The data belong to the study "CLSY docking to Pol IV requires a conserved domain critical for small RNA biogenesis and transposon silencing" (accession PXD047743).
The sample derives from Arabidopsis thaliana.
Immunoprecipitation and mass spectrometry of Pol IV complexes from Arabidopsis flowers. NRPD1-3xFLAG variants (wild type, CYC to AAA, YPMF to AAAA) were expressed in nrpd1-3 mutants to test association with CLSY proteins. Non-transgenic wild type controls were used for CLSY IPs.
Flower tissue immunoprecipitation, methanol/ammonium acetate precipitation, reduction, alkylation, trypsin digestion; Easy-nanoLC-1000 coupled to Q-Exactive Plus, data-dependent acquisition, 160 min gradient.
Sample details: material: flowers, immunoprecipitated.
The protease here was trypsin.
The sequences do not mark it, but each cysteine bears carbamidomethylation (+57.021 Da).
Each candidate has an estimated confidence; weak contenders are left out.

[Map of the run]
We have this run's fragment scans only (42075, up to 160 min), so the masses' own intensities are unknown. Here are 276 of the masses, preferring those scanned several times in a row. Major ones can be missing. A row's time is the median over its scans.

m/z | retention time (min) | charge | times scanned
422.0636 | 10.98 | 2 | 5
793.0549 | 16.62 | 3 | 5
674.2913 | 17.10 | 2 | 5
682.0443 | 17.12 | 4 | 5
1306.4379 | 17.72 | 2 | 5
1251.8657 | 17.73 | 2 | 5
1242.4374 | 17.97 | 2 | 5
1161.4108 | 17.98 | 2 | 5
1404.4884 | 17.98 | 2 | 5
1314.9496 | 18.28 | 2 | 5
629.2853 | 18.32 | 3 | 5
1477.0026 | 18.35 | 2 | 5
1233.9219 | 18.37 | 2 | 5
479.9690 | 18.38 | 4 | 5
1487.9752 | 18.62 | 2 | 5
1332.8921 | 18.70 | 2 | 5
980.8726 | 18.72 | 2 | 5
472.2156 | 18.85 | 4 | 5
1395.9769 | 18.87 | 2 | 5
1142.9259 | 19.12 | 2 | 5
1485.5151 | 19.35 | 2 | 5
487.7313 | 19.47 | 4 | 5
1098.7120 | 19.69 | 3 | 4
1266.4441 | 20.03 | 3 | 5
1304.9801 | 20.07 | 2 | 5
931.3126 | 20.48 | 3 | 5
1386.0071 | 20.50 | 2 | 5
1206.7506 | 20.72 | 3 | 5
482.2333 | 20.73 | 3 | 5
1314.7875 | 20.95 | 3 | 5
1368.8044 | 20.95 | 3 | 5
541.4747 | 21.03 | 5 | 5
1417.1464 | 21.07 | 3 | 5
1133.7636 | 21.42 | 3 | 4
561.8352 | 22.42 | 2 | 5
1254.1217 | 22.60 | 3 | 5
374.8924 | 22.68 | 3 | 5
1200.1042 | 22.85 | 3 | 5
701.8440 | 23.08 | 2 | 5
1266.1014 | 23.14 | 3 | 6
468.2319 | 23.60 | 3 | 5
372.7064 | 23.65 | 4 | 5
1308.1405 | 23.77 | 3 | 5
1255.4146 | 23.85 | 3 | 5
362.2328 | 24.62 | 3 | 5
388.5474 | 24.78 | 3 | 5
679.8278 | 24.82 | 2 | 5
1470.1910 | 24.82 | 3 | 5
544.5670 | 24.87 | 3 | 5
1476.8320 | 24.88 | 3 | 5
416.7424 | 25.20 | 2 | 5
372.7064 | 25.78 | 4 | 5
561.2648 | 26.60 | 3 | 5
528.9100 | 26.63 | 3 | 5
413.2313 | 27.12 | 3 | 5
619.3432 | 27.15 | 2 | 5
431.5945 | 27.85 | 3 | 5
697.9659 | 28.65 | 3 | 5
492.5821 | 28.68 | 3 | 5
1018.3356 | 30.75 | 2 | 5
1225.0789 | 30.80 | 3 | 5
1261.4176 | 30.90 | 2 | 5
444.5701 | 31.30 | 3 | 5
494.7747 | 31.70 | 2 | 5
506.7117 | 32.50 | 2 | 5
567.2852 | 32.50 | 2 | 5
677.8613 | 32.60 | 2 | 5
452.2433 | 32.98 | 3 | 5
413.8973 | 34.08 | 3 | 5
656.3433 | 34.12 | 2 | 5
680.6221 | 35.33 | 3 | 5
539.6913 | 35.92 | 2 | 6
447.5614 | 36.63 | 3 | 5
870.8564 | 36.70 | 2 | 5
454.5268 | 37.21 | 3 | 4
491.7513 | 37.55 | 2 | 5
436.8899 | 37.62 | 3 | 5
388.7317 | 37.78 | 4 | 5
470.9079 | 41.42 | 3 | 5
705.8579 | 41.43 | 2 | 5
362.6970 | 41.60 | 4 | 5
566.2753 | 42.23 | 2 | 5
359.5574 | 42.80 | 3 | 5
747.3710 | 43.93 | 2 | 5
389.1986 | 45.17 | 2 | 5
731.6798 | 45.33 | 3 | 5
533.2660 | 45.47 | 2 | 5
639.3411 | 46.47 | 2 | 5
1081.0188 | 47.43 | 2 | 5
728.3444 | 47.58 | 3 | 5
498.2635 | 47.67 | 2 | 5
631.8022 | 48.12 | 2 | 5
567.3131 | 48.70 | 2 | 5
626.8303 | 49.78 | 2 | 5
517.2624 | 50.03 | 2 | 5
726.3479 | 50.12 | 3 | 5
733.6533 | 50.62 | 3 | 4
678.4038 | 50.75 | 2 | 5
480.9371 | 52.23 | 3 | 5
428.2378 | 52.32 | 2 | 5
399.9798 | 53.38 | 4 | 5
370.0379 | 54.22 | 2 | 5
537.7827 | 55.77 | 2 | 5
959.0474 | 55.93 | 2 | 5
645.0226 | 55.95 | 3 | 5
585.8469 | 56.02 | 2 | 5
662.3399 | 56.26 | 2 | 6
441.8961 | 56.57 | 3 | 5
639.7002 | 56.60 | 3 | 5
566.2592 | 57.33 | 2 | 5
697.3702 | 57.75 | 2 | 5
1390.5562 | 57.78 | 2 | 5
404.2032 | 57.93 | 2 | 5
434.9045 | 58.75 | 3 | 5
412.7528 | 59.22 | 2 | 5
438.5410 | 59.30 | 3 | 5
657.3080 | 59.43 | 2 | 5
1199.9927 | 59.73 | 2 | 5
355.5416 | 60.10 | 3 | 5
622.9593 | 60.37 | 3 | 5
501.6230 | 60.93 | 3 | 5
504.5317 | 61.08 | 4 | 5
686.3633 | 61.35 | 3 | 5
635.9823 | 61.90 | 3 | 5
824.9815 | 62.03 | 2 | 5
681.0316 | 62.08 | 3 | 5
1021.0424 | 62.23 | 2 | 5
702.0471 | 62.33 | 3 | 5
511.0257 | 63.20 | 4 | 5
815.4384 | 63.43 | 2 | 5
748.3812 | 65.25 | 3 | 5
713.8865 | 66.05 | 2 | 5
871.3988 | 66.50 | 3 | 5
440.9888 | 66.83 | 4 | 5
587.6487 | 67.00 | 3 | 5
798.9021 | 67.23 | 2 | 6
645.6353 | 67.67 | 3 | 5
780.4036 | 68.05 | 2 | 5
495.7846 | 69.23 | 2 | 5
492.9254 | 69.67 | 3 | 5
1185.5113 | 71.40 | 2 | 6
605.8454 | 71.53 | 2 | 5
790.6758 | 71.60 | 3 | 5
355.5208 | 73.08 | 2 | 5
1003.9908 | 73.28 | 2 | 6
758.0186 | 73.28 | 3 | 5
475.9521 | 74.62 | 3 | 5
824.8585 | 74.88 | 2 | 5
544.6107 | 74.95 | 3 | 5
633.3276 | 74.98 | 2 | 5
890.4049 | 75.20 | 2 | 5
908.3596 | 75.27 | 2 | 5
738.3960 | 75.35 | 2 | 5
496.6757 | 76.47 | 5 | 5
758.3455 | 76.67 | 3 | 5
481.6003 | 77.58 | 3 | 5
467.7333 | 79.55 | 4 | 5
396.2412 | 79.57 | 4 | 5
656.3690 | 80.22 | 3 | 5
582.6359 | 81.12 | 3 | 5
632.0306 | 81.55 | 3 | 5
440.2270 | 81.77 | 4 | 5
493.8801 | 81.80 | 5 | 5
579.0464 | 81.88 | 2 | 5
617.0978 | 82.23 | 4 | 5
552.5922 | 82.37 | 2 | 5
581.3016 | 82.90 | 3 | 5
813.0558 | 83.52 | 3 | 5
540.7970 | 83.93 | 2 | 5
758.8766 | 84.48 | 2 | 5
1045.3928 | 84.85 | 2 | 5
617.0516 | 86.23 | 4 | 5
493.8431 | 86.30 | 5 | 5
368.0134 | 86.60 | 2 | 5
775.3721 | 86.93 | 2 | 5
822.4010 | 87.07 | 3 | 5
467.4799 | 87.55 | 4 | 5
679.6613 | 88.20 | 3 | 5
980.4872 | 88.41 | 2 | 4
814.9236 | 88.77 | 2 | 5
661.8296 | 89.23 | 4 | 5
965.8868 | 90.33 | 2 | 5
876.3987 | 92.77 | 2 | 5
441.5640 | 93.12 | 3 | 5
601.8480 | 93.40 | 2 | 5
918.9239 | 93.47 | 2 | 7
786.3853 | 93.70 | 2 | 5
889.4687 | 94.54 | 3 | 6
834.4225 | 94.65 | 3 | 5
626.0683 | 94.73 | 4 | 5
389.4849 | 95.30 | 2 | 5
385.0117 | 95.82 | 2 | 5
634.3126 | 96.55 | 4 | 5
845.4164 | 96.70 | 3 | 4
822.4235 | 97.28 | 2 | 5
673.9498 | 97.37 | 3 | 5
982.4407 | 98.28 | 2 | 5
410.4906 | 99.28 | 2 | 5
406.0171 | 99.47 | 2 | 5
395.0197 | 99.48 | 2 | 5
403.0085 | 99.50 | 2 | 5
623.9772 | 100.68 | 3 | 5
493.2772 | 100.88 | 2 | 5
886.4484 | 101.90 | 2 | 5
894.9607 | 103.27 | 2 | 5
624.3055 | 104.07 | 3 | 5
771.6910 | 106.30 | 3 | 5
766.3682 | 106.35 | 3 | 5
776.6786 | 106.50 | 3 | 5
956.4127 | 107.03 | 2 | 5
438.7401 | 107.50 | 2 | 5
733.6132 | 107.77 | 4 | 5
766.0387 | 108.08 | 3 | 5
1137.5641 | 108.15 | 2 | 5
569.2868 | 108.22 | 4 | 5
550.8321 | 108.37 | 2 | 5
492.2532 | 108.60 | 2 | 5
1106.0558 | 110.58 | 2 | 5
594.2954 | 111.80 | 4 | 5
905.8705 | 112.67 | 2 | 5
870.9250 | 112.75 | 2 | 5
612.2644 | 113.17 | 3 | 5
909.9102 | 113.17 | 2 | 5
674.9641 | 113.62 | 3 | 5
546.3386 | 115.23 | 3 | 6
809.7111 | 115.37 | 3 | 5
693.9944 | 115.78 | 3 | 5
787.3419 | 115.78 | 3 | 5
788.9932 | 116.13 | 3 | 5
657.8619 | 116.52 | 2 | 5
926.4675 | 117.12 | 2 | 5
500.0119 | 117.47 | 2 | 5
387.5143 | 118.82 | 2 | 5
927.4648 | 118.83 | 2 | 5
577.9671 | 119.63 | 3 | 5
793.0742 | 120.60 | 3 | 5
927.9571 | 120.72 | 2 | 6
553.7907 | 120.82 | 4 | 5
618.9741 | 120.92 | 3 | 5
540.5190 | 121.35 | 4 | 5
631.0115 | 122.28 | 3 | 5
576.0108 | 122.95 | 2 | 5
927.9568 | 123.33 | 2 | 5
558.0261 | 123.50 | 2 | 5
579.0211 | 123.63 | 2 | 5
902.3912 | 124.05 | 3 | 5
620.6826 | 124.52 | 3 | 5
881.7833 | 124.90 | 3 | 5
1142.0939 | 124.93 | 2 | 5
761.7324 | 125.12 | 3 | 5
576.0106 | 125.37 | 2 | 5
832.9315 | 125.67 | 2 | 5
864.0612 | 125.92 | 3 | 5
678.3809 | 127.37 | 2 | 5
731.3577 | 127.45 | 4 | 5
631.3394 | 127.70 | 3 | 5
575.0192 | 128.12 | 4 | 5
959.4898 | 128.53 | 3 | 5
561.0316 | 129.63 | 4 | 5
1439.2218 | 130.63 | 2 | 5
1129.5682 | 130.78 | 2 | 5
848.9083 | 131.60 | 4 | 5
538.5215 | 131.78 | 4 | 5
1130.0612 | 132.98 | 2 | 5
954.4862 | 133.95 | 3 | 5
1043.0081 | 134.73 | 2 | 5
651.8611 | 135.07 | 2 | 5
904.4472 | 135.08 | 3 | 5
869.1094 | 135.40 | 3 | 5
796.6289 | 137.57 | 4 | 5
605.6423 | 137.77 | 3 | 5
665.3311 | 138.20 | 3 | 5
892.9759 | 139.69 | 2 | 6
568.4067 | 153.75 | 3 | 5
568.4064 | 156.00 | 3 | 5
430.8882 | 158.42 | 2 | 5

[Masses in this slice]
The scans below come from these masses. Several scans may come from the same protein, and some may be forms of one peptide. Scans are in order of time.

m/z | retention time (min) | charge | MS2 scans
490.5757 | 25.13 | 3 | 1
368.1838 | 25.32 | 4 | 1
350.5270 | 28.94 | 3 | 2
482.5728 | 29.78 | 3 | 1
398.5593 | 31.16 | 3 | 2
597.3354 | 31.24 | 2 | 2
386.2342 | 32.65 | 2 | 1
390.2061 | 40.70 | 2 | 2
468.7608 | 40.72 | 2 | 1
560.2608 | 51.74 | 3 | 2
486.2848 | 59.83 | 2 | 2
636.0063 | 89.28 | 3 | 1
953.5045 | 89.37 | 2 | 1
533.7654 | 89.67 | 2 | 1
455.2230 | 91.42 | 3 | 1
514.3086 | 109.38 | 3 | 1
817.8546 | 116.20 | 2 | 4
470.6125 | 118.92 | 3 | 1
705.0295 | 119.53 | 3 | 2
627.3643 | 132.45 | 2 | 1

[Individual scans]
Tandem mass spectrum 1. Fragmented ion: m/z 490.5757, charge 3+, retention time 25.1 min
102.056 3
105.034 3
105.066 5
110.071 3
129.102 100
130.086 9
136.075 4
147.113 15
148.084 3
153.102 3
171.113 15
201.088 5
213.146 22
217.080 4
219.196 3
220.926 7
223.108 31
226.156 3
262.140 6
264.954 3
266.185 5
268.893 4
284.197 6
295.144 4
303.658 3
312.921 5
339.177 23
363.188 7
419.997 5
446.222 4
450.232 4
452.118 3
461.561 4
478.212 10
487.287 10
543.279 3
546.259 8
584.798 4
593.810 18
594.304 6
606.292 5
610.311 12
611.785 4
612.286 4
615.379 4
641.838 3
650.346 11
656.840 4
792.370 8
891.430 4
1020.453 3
ID: SYKAEVDAKDSEK
Reliability: firm, 99%
Matched peaks: immonium E at 102.056, y_1-H2O at 129.102, y_1-NH3 at 130.086, immonium Y at 136.075, y_1 at 147.113, a_2 at 223.108, y_5-NH3²⁺ at 295.144, y_5²⁺ at 303.658, y_6²⁺ at 339.177, y_3 at 363.188, y_8²⁺ at 446.222, b_4 at 450.232, y_12³⁺ at 461.561, y_4 at 478.212, y_10²⁺ at 546.259, y_11²⁺ at 610.311, y_7 at 792.370, y_8 at 891.430

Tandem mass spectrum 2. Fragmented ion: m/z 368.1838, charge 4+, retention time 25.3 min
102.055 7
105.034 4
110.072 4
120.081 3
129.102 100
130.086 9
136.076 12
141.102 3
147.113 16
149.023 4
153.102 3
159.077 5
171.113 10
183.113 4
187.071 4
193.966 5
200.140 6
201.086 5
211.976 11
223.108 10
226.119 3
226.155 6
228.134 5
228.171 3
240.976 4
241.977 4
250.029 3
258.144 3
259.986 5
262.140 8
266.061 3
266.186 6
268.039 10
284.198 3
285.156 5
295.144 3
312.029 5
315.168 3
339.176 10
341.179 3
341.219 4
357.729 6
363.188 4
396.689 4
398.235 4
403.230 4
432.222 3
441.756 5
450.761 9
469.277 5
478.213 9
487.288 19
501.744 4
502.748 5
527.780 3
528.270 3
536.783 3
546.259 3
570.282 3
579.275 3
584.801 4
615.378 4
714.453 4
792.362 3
The same neutral mass as scan 1, in a different charge state and at about the same time. The peaks in common include that scan's y_1, y_3, y_4, y_6²⁺, y_7 and y_10²⁺.
ID: SYKAEVDAKDSEK
Reliability: firm, 99%
Matched peaks: immonium E at 102.055, y_1-H2O at 129.102, y_1-NH3 at 130.086, immonium Y at 136.076, y_1 at 147.113, a_2 at 223.108, y_2-H2O at 258.144, y_5-NH3²⁺ at 295.144, internal DAK at 315.168, y_6²⁺ at 339.176, y_3 at 363.188, y_7²⁺ at 396.689, b_4-H2O at 432.222, y_4 at 478.213, y_9-H2O²⁺ at 501.744, y_10²⁺ at 546.259, b_5 at 579.275, y_7 at 792.362

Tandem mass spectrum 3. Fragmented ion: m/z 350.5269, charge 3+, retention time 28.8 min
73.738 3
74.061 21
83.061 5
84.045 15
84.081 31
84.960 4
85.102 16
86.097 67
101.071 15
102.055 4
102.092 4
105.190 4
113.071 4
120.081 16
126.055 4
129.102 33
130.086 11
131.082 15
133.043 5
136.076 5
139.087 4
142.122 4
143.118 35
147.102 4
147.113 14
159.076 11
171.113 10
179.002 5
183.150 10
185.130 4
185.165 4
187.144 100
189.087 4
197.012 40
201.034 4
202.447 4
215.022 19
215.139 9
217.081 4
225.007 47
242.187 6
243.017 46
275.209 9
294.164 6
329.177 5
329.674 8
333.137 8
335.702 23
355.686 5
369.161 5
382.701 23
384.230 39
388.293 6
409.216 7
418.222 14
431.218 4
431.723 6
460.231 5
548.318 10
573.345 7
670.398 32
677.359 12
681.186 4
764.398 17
ID: TLASECLKK
Reliability: firm, 99%
Matched peaks: y_1²⁺ at 74.061, immonium E-H2O at 84.045, immonium K-NH3 at 84.081, immonium L/I at 86.097, immonium E at 102.055, y_1-H2O at 129.102, y_1-NH3 at 130.086, immonium C(cam) at 133.043, y_1 at 147.113, a_2 at 187.144, b_2 at 215.139, y_2 at 275.209, y_6²⁺ at 382.701, y_3 at 388.293, y_7-H2O²⁺ at 409.216, y_7²⁺ at 418.222, y_4 at 548.318, y_5 at 677.359, y_6 at 764.398

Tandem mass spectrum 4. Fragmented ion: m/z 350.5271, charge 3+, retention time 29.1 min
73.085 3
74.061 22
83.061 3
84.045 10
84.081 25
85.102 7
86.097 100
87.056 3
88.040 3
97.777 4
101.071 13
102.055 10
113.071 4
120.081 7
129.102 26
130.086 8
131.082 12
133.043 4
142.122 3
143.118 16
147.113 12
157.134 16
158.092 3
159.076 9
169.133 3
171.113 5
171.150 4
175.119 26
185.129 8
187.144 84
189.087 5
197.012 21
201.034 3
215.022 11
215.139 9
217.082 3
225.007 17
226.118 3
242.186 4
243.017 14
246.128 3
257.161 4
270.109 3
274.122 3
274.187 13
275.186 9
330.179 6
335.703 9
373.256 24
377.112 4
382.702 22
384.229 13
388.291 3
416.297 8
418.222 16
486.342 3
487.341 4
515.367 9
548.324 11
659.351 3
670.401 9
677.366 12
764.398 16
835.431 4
The same precursor as scan 3 and at about the same time. Recurring here: that scan's y_1, y_1²⁺, y_3, y_4, y_5, y_6, y_6²⁺ and y_7²⁺.
ID: TLASECLKK
Reliability: firm, 99%
Matched peaks: y_1²⁺ at 74.061, immonium E-H2O at 84.045, immonium K-NH3 at 84.081, immonium L/I at 86.097, immonium E at 102.055, y_1-H2O at 129.102, y_1-NH3 at 130.086, internal AS-CO at 131.082, immonium C(cam) at 133.043, y_1 at 147.113, internal LA-CO at 157.134, internal AS at 159.076, internal LA at 185.129, a_2 at 187.144, internal SE-CO at 189.087, b_2 at 215.139, internal SE at 217.082, internal LK at 242.186, internal CL-CO at 246.128, internal CL at 274.122, y_5-H2O²⁺ at 330.179, internal SEC at 377.112, y_6²⁺ at 382.702, y_3 at 388.291, y_7²⁺ at 418.222, y_4 at 548.324, y_5-H2O at 659.351, y_5 at 677.366, y_6 at 764.398, y_7 at 835.431

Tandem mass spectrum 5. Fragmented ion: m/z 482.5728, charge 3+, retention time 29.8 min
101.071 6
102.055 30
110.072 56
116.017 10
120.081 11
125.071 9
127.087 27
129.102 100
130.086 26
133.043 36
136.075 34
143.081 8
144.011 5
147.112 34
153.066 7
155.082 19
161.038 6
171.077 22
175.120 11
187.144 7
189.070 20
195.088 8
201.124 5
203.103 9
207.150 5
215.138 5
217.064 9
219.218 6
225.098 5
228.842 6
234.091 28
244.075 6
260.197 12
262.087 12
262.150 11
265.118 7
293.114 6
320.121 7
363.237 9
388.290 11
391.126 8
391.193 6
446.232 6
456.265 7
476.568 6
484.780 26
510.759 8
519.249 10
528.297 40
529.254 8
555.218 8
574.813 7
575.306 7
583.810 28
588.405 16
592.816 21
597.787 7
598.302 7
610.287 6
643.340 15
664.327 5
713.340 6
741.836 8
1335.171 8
ID: CTESGADHSIKLK
Reliability: firm, 99%
Matched peaks: immonium E at 102.055, immonium H at 110.072, y_1-H2O at 129.102, y_1-NH3 at 130.086, a_1 at 133.043, y_1 at 147.112, internal SI at 201.124, internal HS at 225.098, a_2 at 234.091, b_2-H2O at 244.075, y_2 at 260.197, b_2 at 262.087, y_6²⁺ at 363.237, y_3 at 388.290, b_3 at 391.126, y_8²⁺ at 456.265, parent-H2O³⁺ at 476.568, y_9²⁺ at 484.780, y_10²⁺ at 528.297, y_11-H2O²⁺ at 583.810, y_5 at 588.405, y_11²⁺ at 592.816, y_12²⁺ at 643.340

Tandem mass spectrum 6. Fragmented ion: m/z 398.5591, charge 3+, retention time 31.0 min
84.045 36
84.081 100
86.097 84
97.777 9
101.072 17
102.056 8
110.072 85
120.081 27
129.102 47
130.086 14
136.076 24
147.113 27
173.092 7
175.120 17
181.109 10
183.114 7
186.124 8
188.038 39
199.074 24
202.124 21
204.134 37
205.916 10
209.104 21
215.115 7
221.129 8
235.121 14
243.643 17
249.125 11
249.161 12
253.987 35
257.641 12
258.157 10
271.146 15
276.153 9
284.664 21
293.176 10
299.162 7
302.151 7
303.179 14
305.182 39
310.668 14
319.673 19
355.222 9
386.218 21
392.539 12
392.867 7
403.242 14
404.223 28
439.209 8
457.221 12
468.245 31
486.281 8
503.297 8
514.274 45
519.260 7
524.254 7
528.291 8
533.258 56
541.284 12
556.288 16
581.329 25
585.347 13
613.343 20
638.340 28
ID: TRQQVLYTGK
Reliability: firm, 99%
Matched peaks: immonium Q-NH3 at 84.045, immonium K-NH3 at 84.081, immonium L/I at 86.097, immonium Q at 101.072, y_1-H2O at 129.102, y_1-NH3 at 130.086, immonium Y at 136.076, y_1 at 147.113, y_2-H2O at 186.124, y_2 at 204.134, b_4-NH3²⁺ at 249.125, b_4²⁺ at 257.641, b_2 at 258.157, y_3 at 305.182, b_3 at 386.218, y_4 at 468.245, a_4 at 486.281, b_4 at 514.274, y_5 at 581.329, a_5 at 585.347, b_5 at 613.343
Another precursor seems to contribute: HATFVPHTAGR/3 at m/z 398.54, with y_1 at 175.120, b_2 at 209.104, y_3 at 303.179, y_4 at 404.223, b_4 at 457.221, y_5 at 541.284, b_5 at 556.288, y_6 at 638.340

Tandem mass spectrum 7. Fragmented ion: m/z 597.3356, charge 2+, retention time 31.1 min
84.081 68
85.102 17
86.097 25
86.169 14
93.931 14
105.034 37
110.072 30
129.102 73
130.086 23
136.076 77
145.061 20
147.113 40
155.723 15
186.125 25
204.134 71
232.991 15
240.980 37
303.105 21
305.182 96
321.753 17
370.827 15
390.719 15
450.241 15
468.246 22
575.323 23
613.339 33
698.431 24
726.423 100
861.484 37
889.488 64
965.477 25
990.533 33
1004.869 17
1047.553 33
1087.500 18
The same neutral mass as scan 6, at another charge and at about the same time. Shared peaks include that scan's b_5, y_1, y_2, y_3 and y_4.
ID: TRQQVLYTGK
Reliability: firm, 99%
Matched peaks: immonium K-NH3 at 84.081, immonium L/I at 86.097, y_1-H2O at 129.102, y_1-NH3 at 130.086, immonium Y at 136.076, y_1 at 147.113, y_2-H2O at 186.125, y_2 at 204.134, y_3 at 305.182, y_4-H2O at 450.241, y_4 at 468.246, b_5 at 613.339, a_6 at 698.431, b_6 at 726.423, b_7 at 889.488, b_8 at 990.533, b_9 at 1047.553

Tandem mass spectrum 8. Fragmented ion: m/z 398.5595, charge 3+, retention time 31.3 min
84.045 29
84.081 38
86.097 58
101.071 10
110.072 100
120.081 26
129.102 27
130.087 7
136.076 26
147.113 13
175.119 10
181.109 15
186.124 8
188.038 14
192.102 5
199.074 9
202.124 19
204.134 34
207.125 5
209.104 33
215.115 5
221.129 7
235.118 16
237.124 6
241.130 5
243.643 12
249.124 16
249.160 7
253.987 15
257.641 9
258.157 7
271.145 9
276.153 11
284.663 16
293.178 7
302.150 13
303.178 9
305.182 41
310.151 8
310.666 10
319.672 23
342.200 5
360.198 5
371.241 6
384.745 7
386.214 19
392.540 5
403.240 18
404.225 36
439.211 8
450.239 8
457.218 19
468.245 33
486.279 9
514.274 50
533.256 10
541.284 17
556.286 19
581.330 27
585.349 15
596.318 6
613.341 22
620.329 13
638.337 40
The same neutral mass as scan 7, at another charge and at about the same time. The peaks in common include scan 7's b_5, y_1, y_2, y_3 and y_4.
ID: TRQQVLYTGK
Reliability: firm, 99%
Matched peaks: immonium Q-NH3 at 84.045, immonium K-NH3 at 84.081, immonium L/I at 86.097, immonium Q at 101.071, y_1-H2O at 129.102, y_1-NH3 at 130.087, immonium Y at 136.076, y_1 at 147.113, y_2-H2O at 186.124, y_2 at 204.134, b_2-NH3 at 241.130, b_4-NH3²⁺ at 249.124, b_4²⁺ at 257.641, b_2 at 258.157, y_3 at 305.182, b_3 at 386.214, y_4-H2O at 450.239, y_4 at 468.245, a_4 at 486.279, b_4 at 514.274, y_5 at 581.330, a_5 at 585.349, b_5-NH3 at 596.318, b_5 at 613.341
Another precursor seems to contribute: HATFVPHTAGR/3 at m/z 398.54, with y_1 at 175.119, b_2 at 209.104, y_3 at 303.178, b_3 at 310.151, y_4 at 404.225, b_4 at 457.218, y_5 at 541.284, b_5 at 556.286, y_6 at 638.337

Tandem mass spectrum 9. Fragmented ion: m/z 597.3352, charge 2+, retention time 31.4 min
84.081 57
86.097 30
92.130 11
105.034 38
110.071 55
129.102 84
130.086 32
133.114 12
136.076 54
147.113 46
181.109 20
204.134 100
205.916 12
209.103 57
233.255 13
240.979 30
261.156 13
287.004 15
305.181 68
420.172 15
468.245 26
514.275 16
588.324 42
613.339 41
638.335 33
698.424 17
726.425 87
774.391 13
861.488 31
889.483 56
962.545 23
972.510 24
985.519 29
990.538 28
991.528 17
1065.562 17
The same neutral mass as scan 6, at another charge and at about the same time. The peaks in common include that scan's b_4, b_5, y_1, y_2, y_3 and y_4.
ID: TRQQVLYTGK
Reliability: firm, 99%
Matched peaks: immonium K-NH3 at 84.081, immonium L/I at 86.097, y_1-H2O at 129.102, y_1-NH3 at 130.086, immonium Y at 136.076, y_1 at 147.113, y_2 at 204.134, y_3 at 305.181, y_4 at 468.245, b_4 at 514.275, parent-H2O²⁺ at 588.324, b_5 at 613.339, b_6 at 726.425, a_7 at 861.488, b_7 at 889.483, a_8 at 962.545, b_8-H2O at 972.510, b_8 at 990.538

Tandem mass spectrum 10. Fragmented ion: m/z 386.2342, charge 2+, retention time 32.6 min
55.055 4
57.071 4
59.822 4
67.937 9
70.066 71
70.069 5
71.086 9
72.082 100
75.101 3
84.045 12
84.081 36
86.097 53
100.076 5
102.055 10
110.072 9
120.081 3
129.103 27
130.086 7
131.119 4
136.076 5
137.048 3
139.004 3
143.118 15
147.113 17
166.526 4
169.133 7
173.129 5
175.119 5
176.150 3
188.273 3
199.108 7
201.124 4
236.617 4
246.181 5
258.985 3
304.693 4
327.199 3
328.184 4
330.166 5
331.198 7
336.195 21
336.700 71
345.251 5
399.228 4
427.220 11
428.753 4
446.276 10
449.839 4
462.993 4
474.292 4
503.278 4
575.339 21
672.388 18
ID: VPTEVVK
Reliability: firm, 99%
Matched peaks: immonium P at 70.066, immonium V at 72.082, immonium E-H2O at 84.045, immonium K-NH3 at 84.081, immonium E at 102.055, y_1-H2O at 129.103, y_1-NH3 at 130.086, y_1 at 147.113, a_2 at 169.133, internal PT at 199.108, y_2 at 246.181, y_6-NH3²⁺ at 328.184, internal TEV at 330.166, y_6²⁺ at 336.700, y_3 at 345.251, b_4 at 427.220, y_4 at 474.292, y_5 at 575.339, y_6 at 672.388

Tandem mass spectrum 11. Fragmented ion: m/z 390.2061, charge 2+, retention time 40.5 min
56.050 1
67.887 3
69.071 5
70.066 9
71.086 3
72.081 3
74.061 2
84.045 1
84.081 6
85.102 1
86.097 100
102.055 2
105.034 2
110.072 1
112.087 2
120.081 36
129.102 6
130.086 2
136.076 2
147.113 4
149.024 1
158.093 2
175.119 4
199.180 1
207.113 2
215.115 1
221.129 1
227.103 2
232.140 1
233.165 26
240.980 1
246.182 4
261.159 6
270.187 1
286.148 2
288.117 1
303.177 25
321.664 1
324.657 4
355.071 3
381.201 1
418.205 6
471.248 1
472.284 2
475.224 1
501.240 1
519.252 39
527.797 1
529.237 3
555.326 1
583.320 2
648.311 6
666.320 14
ID: IFTDAGR
Reliability: firm, 99%
Matched peaks: immonium T at 74.061, immonium L/I at 86.097, immonium R-NH3 at 112.087, immonium F at 120.081, y_1-NH3 at 158.093, y_1 at 175.119, y_2-NH3 at 215.115, y_2 at 232.140, a_2 at 233.165, b_2 at 261.159, y_3-NH3 at 286.148, internal TDA at 288.117, y_3 at 303.177, y_6-H2O²⁺ at 324.657, parent-H2O²⁺ at 381.201, y_4 at 418.205, y_5-H2O at 501.240, y_5 at 519.252, y_6-H2O at 648.311, y_6 at 666.320

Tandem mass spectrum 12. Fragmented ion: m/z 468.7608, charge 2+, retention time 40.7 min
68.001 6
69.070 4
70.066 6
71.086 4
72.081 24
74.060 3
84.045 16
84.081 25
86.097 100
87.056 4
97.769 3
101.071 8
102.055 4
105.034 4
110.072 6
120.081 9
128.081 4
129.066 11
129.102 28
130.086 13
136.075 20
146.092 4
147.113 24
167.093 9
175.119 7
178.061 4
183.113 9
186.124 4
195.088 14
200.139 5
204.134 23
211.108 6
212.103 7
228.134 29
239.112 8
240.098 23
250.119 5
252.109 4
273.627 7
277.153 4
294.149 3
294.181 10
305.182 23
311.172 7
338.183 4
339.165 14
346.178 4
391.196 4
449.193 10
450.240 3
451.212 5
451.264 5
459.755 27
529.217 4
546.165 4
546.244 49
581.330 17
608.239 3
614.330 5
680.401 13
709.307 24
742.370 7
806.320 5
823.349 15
Against scan 6, the neutral mass is about 257.15 Da lighter. Recurring here: that scan's y_1, y_2, y_3 and y_5.
ID: QQVLYTGK
Reliability: firm, 99%
Matched peaks: immonium V at 72.081, immonium T at 74.060, immonium Q-NH3 at 84.045, immonium K-NH3 at 84.081, immonium L/I at 86.097, a_1 at 101.071, y_1-H2O at 129.102, y_1-NH3 at 130.086, immonium Y at 136.075, y_1 at 147.113, y_2-H2O at 186.124, internal QV-CO at 200.139, y_2 at 204.134, internal QV at 228.134, b_2-H2O at 239.112, b_2-NH3 at 240.098, internal LY at 277.153, y_3 at 305.182, b_3-H2O at 338.183, b_3-NH3 at 339.165, y_4-H2O at 450.240, b_4-H2O at 451.264, parent-H2O²⁺ at 459.755, y_5 at 581.330, b_5-H2O at 614.330, y_6 at 680.401

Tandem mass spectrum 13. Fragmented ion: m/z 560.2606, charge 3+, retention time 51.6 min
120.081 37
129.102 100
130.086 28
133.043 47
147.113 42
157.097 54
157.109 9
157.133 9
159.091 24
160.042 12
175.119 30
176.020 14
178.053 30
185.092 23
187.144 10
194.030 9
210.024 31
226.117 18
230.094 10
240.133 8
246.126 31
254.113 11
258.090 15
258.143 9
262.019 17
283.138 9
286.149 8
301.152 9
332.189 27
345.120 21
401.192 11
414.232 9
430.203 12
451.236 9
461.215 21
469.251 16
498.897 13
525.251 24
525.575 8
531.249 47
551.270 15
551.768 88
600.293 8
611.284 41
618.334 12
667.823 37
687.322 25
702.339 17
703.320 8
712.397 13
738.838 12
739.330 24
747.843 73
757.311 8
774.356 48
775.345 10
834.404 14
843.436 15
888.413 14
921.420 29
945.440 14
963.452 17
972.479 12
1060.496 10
ID: SPCLGDKFSSMHGQK
Reliability: firm, 99%
Matched peaks: immonium F at 120.081, y_1-H2O at 129.102, y_1-NH3 at 130.086, immonium C(cam) at 133.043, y_1 at 147.113, a_2 at 157.097, b_2 at 185.092, internal PC-CO at 230.094, internal PC at 258.090, y_2-NH3 at 258.143, internal GDK at 301.152, y_3 at 332.189, b_3 at 345.120, internal LGDK at 414.232, y_8²⁺ at 461.215, y_4 at 469.251, y_13³⁺ at 498.897, y_14³⁺ at 531.249, y_5 at 600.293, y_11²⁺ at 611.284, y_12²⁺ at 667.823, y_6 at 687.322, y_13-H2O²⁺ at 738.838, y_13-NH3²⁺ at 739.330, y_13²⁺ at 747.843, y_7 at 774.356, y_8 at 921.420
Another precursor seems to contribute: RESESLWGR/2 at m/z 560.28, with y_1 at 175.119, b_2 at 286.149, y_5 at 618.334, b_6 at 702.339, y_7 at 834.404, b_7 at 888.413, b_8 at 945.440, y_8 at 963.452

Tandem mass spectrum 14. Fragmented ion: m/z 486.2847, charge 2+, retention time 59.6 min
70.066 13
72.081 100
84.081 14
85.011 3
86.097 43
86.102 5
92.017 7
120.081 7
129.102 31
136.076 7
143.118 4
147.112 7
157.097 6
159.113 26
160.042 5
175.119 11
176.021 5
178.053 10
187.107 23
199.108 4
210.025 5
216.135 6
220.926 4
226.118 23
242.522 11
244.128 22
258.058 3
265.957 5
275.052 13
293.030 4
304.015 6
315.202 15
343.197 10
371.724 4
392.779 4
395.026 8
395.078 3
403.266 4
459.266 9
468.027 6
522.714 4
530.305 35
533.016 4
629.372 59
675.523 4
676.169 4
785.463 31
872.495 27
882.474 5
ID: VSGVVANLGR
Reliability: firm, 99%
Matched peaks: immonium V at 72.081, immonium L/I at 86.097, internal GV-CO at 129.102, internal GV at 157.097, a_2 at 159.113, y_1 at 175.119, b_2 at 187.107, a_3 at 216.135, b_3-H2O at 226.118, b_3 at 244.128, a_4 at 315.202, b_4 at 343.197, y_4 at 459.266, y_5 at 530.305, y_6 at 629.372, y_8 at 785.463, y_9 at 872.495

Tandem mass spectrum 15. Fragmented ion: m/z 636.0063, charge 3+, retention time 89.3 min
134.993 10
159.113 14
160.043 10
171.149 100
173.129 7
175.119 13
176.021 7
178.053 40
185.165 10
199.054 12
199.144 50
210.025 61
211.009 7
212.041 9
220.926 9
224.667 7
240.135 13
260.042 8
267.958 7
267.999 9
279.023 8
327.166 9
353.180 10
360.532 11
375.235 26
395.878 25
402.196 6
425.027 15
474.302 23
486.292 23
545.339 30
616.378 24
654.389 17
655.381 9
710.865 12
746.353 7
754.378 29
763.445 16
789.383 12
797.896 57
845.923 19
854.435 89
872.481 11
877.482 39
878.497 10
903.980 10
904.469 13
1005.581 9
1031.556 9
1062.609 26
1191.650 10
ID: VVLSSNDEGKNFAAVSLR
Reliability: firm, 99%
Matched peaks: a_2 at 171.149, y_1 at 175.119, b_2 at 199.144, y_3 at 375.235, internal LSSN at 402.196, y_4 at 474.302, b_5 at 486.292, y_5 at 545.339, y_6 at 616.378, y_13²⁺ at 710.865, y_14²⁺ at 754.378, y_7 at 763.445, y_15-NH3²⁺ at 789.383, y_15²⁺ at 797.896, y_16-NH3²⁺ at 845.923, y_16²⁺ at 854.435, y_8 at 877.482, y_17²⁺ at 903.980, y_9 at 1005.581, y_10 at 1062.609, y_11 at 1191.650

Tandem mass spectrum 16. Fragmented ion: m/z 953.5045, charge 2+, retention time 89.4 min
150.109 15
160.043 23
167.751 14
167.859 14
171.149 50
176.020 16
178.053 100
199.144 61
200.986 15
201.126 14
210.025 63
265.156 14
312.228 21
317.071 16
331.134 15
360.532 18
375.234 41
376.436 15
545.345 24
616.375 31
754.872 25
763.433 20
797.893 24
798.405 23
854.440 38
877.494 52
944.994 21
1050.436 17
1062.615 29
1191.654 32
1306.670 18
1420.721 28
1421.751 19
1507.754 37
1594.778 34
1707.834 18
The same neutral mass as scan 15, in a different charge state and at about the same time. The peaks in common include scan 15's y_5, y_6, y_7, y_8, y_10, y_11, y_15²⁺ and y_16²⁺.
ID: VVLSSNDEGKNFAAVSLR
Reliability: firm, 99%
Matched peaks: a_2 at 171.149, b_2 at 199.144, b_3 at 312.228, y_3 at 375.234, y_5 at 545.345, y_6 at 616.375, y_7 at 763.433, y_15²⁺ at 797.893, y_16²⁺ at 854.440, y_8 at 877.494, parent-NH3²⁺ at 944.994, y_10 at 1062.615, y_11 at 1191.654, y_12 at 1306.670, y_13 at 1420.721, y_14 at 1507.754, y_15 at 1594.778, y_16 at 1707.834

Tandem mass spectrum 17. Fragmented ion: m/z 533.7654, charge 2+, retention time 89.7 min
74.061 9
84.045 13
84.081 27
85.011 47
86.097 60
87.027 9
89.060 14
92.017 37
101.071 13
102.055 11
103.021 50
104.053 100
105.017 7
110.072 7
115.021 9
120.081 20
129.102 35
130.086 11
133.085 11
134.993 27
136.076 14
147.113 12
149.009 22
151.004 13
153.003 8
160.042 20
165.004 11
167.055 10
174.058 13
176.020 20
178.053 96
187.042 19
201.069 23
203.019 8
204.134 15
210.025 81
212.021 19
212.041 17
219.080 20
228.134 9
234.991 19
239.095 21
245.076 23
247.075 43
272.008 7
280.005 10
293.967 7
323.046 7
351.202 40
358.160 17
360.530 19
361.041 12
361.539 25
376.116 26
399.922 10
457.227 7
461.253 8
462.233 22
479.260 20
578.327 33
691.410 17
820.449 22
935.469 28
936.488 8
ID: MDELVQFGK
Reliability: firm, 99%
Matched peaks: immonium E-H2O at 84.045, immonium K-NH3 at 84.081, immonium L/I at 86.097, immonium Q at 101.071, immonium E at 102.055, immonium M at 104.053, immonium F at 120.081, y_1-H2O at 129.102, y_1-NH3 at 130.086, y_1 at 147.113, y_2 at 204.134, a_2 at 219.080, b_2 at 247.075, y_3 at 351.202, internal DEL at 358.160, b_3 at 376.116, internal DELV at 457.227, y_4-H2O at 461.253, y_4-NH3 at 462.233, y_4 at 479.260, y_5 at 578.327, y_6 at 691.410, y_7 at 820.449

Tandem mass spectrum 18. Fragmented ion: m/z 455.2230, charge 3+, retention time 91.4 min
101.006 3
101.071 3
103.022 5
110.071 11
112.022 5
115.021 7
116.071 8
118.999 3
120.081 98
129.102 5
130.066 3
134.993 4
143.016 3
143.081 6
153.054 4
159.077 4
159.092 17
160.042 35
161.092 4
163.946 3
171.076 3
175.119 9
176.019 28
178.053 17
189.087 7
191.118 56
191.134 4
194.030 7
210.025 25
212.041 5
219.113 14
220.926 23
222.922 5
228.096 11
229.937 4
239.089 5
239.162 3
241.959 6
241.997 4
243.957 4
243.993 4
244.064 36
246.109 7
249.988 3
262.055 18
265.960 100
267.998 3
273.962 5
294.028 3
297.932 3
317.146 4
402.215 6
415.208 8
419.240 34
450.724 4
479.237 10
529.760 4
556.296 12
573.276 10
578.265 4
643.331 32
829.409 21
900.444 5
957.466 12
ID: AFSTGAWSHPFR
Reliability: firm, 99%
Matched peaks: immonium H at 110.071, immonium F at 120.081, internal TG at 159.077, immonium W at 159.092, internal ST-CO at 161.092, internal ST-H2O at 171.076, y_1 at 175.119, internal ST at 189.087, a_2 at 191.118, b_2 at 219.113, internal STG-H2O at 228.096, internal STG at 246.109, internal STGA at 317.146, y_3-NH3 at 402.215, y_6²⁺ at 415.208, y_3 at 419.240, y_7²⁺ at 450.724, y_8²⁺ at 479.237, y_9²⁺ at 529.760, y_4 at 556.296, y_10²⁺ at 573.276, y_5 at 643.331, y_6 at 829.409, y_7 at 900.444, y_8 at 957.466

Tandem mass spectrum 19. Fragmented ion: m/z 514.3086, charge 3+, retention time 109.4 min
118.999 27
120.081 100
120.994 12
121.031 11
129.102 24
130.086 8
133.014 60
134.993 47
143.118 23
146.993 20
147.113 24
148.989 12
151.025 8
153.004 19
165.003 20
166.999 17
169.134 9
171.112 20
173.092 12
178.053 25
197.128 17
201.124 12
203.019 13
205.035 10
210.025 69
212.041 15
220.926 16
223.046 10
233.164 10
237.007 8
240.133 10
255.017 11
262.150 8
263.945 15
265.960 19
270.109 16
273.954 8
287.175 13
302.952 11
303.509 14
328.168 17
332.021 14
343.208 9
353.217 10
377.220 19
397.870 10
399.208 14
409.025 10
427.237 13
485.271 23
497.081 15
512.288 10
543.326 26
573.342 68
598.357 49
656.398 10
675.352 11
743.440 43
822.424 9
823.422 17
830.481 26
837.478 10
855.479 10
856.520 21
ID: KQDILIGSIPVMVK
Reliability: firm, 99%
Matched peaks: b_2-H2O²⁺ at 120.081, y_1-H2O at 129.102, y_1-NH3 at 130.086, y_1 at 147.113, b_2-NH3 at 240.133, y_5²⁺ at 287.175, internal PVM at 328.168, y_3 at 377.220, internal PVMV at 427.237, b_4 at 485.271, y_5 at 573.342, b_5 at 598.357, y_8 at 830.481, b_8-H2O at 837.478

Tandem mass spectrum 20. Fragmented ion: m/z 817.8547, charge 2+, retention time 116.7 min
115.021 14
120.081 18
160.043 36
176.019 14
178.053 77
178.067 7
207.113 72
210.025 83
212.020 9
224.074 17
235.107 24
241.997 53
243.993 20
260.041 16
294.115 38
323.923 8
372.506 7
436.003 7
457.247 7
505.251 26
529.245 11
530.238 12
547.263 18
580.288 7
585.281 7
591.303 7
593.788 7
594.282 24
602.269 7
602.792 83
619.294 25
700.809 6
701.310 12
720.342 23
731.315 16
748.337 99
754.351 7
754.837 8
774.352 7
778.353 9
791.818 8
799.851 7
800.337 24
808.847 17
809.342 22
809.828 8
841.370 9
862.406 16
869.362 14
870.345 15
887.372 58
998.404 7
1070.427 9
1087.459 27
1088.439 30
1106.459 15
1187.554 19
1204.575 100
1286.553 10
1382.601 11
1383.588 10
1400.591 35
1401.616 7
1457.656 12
ID: KNEEQEEEEEDVK
Reliability: tentative, 60%
Matched peaks: y_5-NH3 at 602.269, y_5 at 619.294, y_6-NH3 at 731.315, y_6 at 748.337, parent-H2O²⁺ at 808.847, parent-NH3²⁺ at 809.342, b_7-H2O at 869.362, b_7-NH3 at 870.345, b_7 at 887.372, b_8-H2O at 998.404

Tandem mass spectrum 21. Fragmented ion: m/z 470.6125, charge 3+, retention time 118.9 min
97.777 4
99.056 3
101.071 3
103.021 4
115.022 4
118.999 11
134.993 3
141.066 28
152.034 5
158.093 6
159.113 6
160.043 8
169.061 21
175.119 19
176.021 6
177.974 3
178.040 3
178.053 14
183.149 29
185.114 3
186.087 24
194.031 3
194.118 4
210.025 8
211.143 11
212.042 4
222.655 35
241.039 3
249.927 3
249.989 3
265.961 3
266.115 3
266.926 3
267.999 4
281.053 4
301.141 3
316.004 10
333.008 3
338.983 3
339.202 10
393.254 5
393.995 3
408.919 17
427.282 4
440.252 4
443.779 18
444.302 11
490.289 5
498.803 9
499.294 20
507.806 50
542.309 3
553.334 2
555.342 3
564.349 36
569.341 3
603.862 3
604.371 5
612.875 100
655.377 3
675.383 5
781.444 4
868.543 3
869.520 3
ID: ANPLQTLIDLRR
Reliability: firm, 99%
Matched peaks: immonium Q at 101.071, a_2 at 158.093, b_2-NH3 at 169.061, y_1 at 175.119, internal PL-CO at 183.149, b_2 at 186.087, internal PL at 211.143, y_3²⁺ at 222.655, b_3-NH3 at 266.115, internal PLQ at 339.202, y_6²⁺ at 393.254, y_10³⁺ at 408.919, y_3-NH3 at 427.282, internal PLQT at 440.252, y_7²⁺ at 443.779, y_3 at 444.302, y_8-H2O²⁺ at 498.803, y_8-NH3²⁺ at 499.294, y_8²⁺ at 507.806, y_4-NH3 at 542.309, internal PLQTL at 553.334, y_9-H2O²⁺ at 555.342, y_9²⁺ at 564.349, y_10²⁺ at 612.875, y_7-H2O at 868.543, y_7-NH3 at 869.520

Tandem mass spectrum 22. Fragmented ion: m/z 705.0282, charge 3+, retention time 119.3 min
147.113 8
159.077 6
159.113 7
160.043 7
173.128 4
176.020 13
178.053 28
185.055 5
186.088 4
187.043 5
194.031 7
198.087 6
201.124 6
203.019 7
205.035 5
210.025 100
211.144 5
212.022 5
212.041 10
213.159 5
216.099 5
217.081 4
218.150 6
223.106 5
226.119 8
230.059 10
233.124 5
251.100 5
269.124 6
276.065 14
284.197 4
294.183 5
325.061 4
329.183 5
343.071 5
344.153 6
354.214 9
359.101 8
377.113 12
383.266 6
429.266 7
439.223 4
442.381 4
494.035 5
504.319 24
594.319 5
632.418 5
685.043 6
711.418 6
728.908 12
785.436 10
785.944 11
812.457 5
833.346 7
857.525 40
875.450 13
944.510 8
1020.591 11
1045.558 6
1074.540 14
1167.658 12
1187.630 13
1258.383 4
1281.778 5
ID: CDTLSQQLFYPQKPLFK
Reliability: firm, 99%
Matched peaks: y_1 at 147.113, b_2 at 276.065, y_2 at 294.183, internal LSQ at 329.183, internal PQK at 354.214, b_3-H2O at 359.101, b_3 at 377.113, y_7²⁺ at 429.266, y_4 at 504.319, y_5 at 632.418, internal PQKPLF at 711.418, y_13²⁺ at 812.457, b_7 at 833.346, y_7 at 857.525, y_8 at 1020.591, y_9 at 1167.658

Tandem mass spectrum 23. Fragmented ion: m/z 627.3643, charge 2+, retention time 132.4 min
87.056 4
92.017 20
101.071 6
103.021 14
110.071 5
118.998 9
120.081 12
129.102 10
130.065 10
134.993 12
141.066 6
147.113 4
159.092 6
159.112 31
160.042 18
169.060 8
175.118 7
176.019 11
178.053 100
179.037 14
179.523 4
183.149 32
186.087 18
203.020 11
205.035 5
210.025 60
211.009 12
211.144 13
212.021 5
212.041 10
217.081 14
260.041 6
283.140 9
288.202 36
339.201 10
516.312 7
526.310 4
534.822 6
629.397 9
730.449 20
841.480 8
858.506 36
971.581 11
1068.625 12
Against scan 21, the neutral mass is about 156.10 Da lighter. The peaks in common include that scan's b_2 and y_1. Shifted by that mass, divided by the ion's charge: that scan's y_3 to 288.202 (y_2 here), y_10²⁺ to 534.822 (y_9²⁺ here).
ID: ANPLQTLIDLR
Reliability: firm, 99%
Matched peaks: immonium N at 87.056, immonium Q at 101.071, b_2-NH3 at 169.060, y_1 at 175.118, b_2 at 186.087, b_3 at 283.140, y_2 at 288.202, internal PLQ at 339.201, y_4 at 516.312, y_9-NH3²⁺ at 526.310, y_9²⁺ at 534.822, y_5 at 629.397, y_6 at 730.449, y_7-NH3 at 841.480, y_7 at 858.506, y_8 at 971.581, y_9 at 1068.625

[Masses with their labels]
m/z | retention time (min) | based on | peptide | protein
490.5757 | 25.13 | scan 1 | SYKAEVDAKDSEK | NRPD2
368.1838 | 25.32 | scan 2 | SYKAEVDAKDSEK | NRPD2
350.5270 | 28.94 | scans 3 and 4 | TLASECLKK | NRPD2
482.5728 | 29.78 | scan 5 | CTESGADHSIKLK | NRPD2 (or a close relative)
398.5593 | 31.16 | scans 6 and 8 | TRQQVLYTGK | NRPD2 (or a close relative)
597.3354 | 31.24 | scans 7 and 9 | TRQQVLYTGK | NRPD2 (or a close relative)
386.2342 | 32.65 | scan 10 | VPTEVVK | SAMC1 (or a close relative)
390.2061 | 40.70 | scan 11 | IFTDAGR | NRPD2 (or a close relative)
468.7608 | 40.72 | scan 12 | QQVLYTGK | NRPD2 (or a close relative)
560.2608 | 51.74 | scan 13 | SPCLGDKFSSMHGQK | NRPD2 (or a close relative)
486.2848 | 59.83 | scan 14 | VSGVVANLGR | NRPD2 (or a close relative)
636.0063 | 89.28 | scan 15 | VVLSSNDEGKNFAAVSLR | NRPD2 (or a close relative)
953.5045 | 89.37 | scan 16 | VVLSSNDEGKNFAAVSLR | NRPD2 (or a close relative)
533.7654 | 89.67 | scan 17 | MDELVQFGK | NRPD2 (or a close relative)
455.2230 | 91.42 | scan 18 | AFSTGAWSHPFR | NRPD2 (or a close relative)
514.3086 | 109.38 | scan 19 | KQDILIGSIPVMVK | NRPD2 (or a close relative)
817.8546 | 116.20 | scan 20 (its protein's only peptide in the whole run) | KNEEQEEEEEDVK (uncertain) | Uncharacterized protein AT4g03580 (Q9SY36), if the peptide is right (rests on one peptide)
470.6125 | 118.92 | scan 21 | ANPLQTLIDLRR | NRPD2 (or a close relative)
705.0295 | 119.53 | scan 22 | CDTLSQQLFYPQKPLFK | NRPD2 (or a close relative)
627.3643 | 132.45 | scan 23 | ANPLQTLIDLR | NRPD2 (or a close relative)

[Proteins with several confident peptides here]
- Scans 1, 2, 3, 4, 5, 6, 7, 8, 9, 11, 12, 13, 14, 15, 16, 17, 18, 19, 21, 22 and 23: 15 peptides of DNA-directed RNA polymerases IV and V subunit 2 (NRPD2, Q9LK40). These scans cover residues 168-181, 455-466, 471-502, 620-626, 738-763, 807-819, 823-831, 864-876, 886-903 and 907-921 of its 1172 residues. 13 of the peptides could also come from a close relative.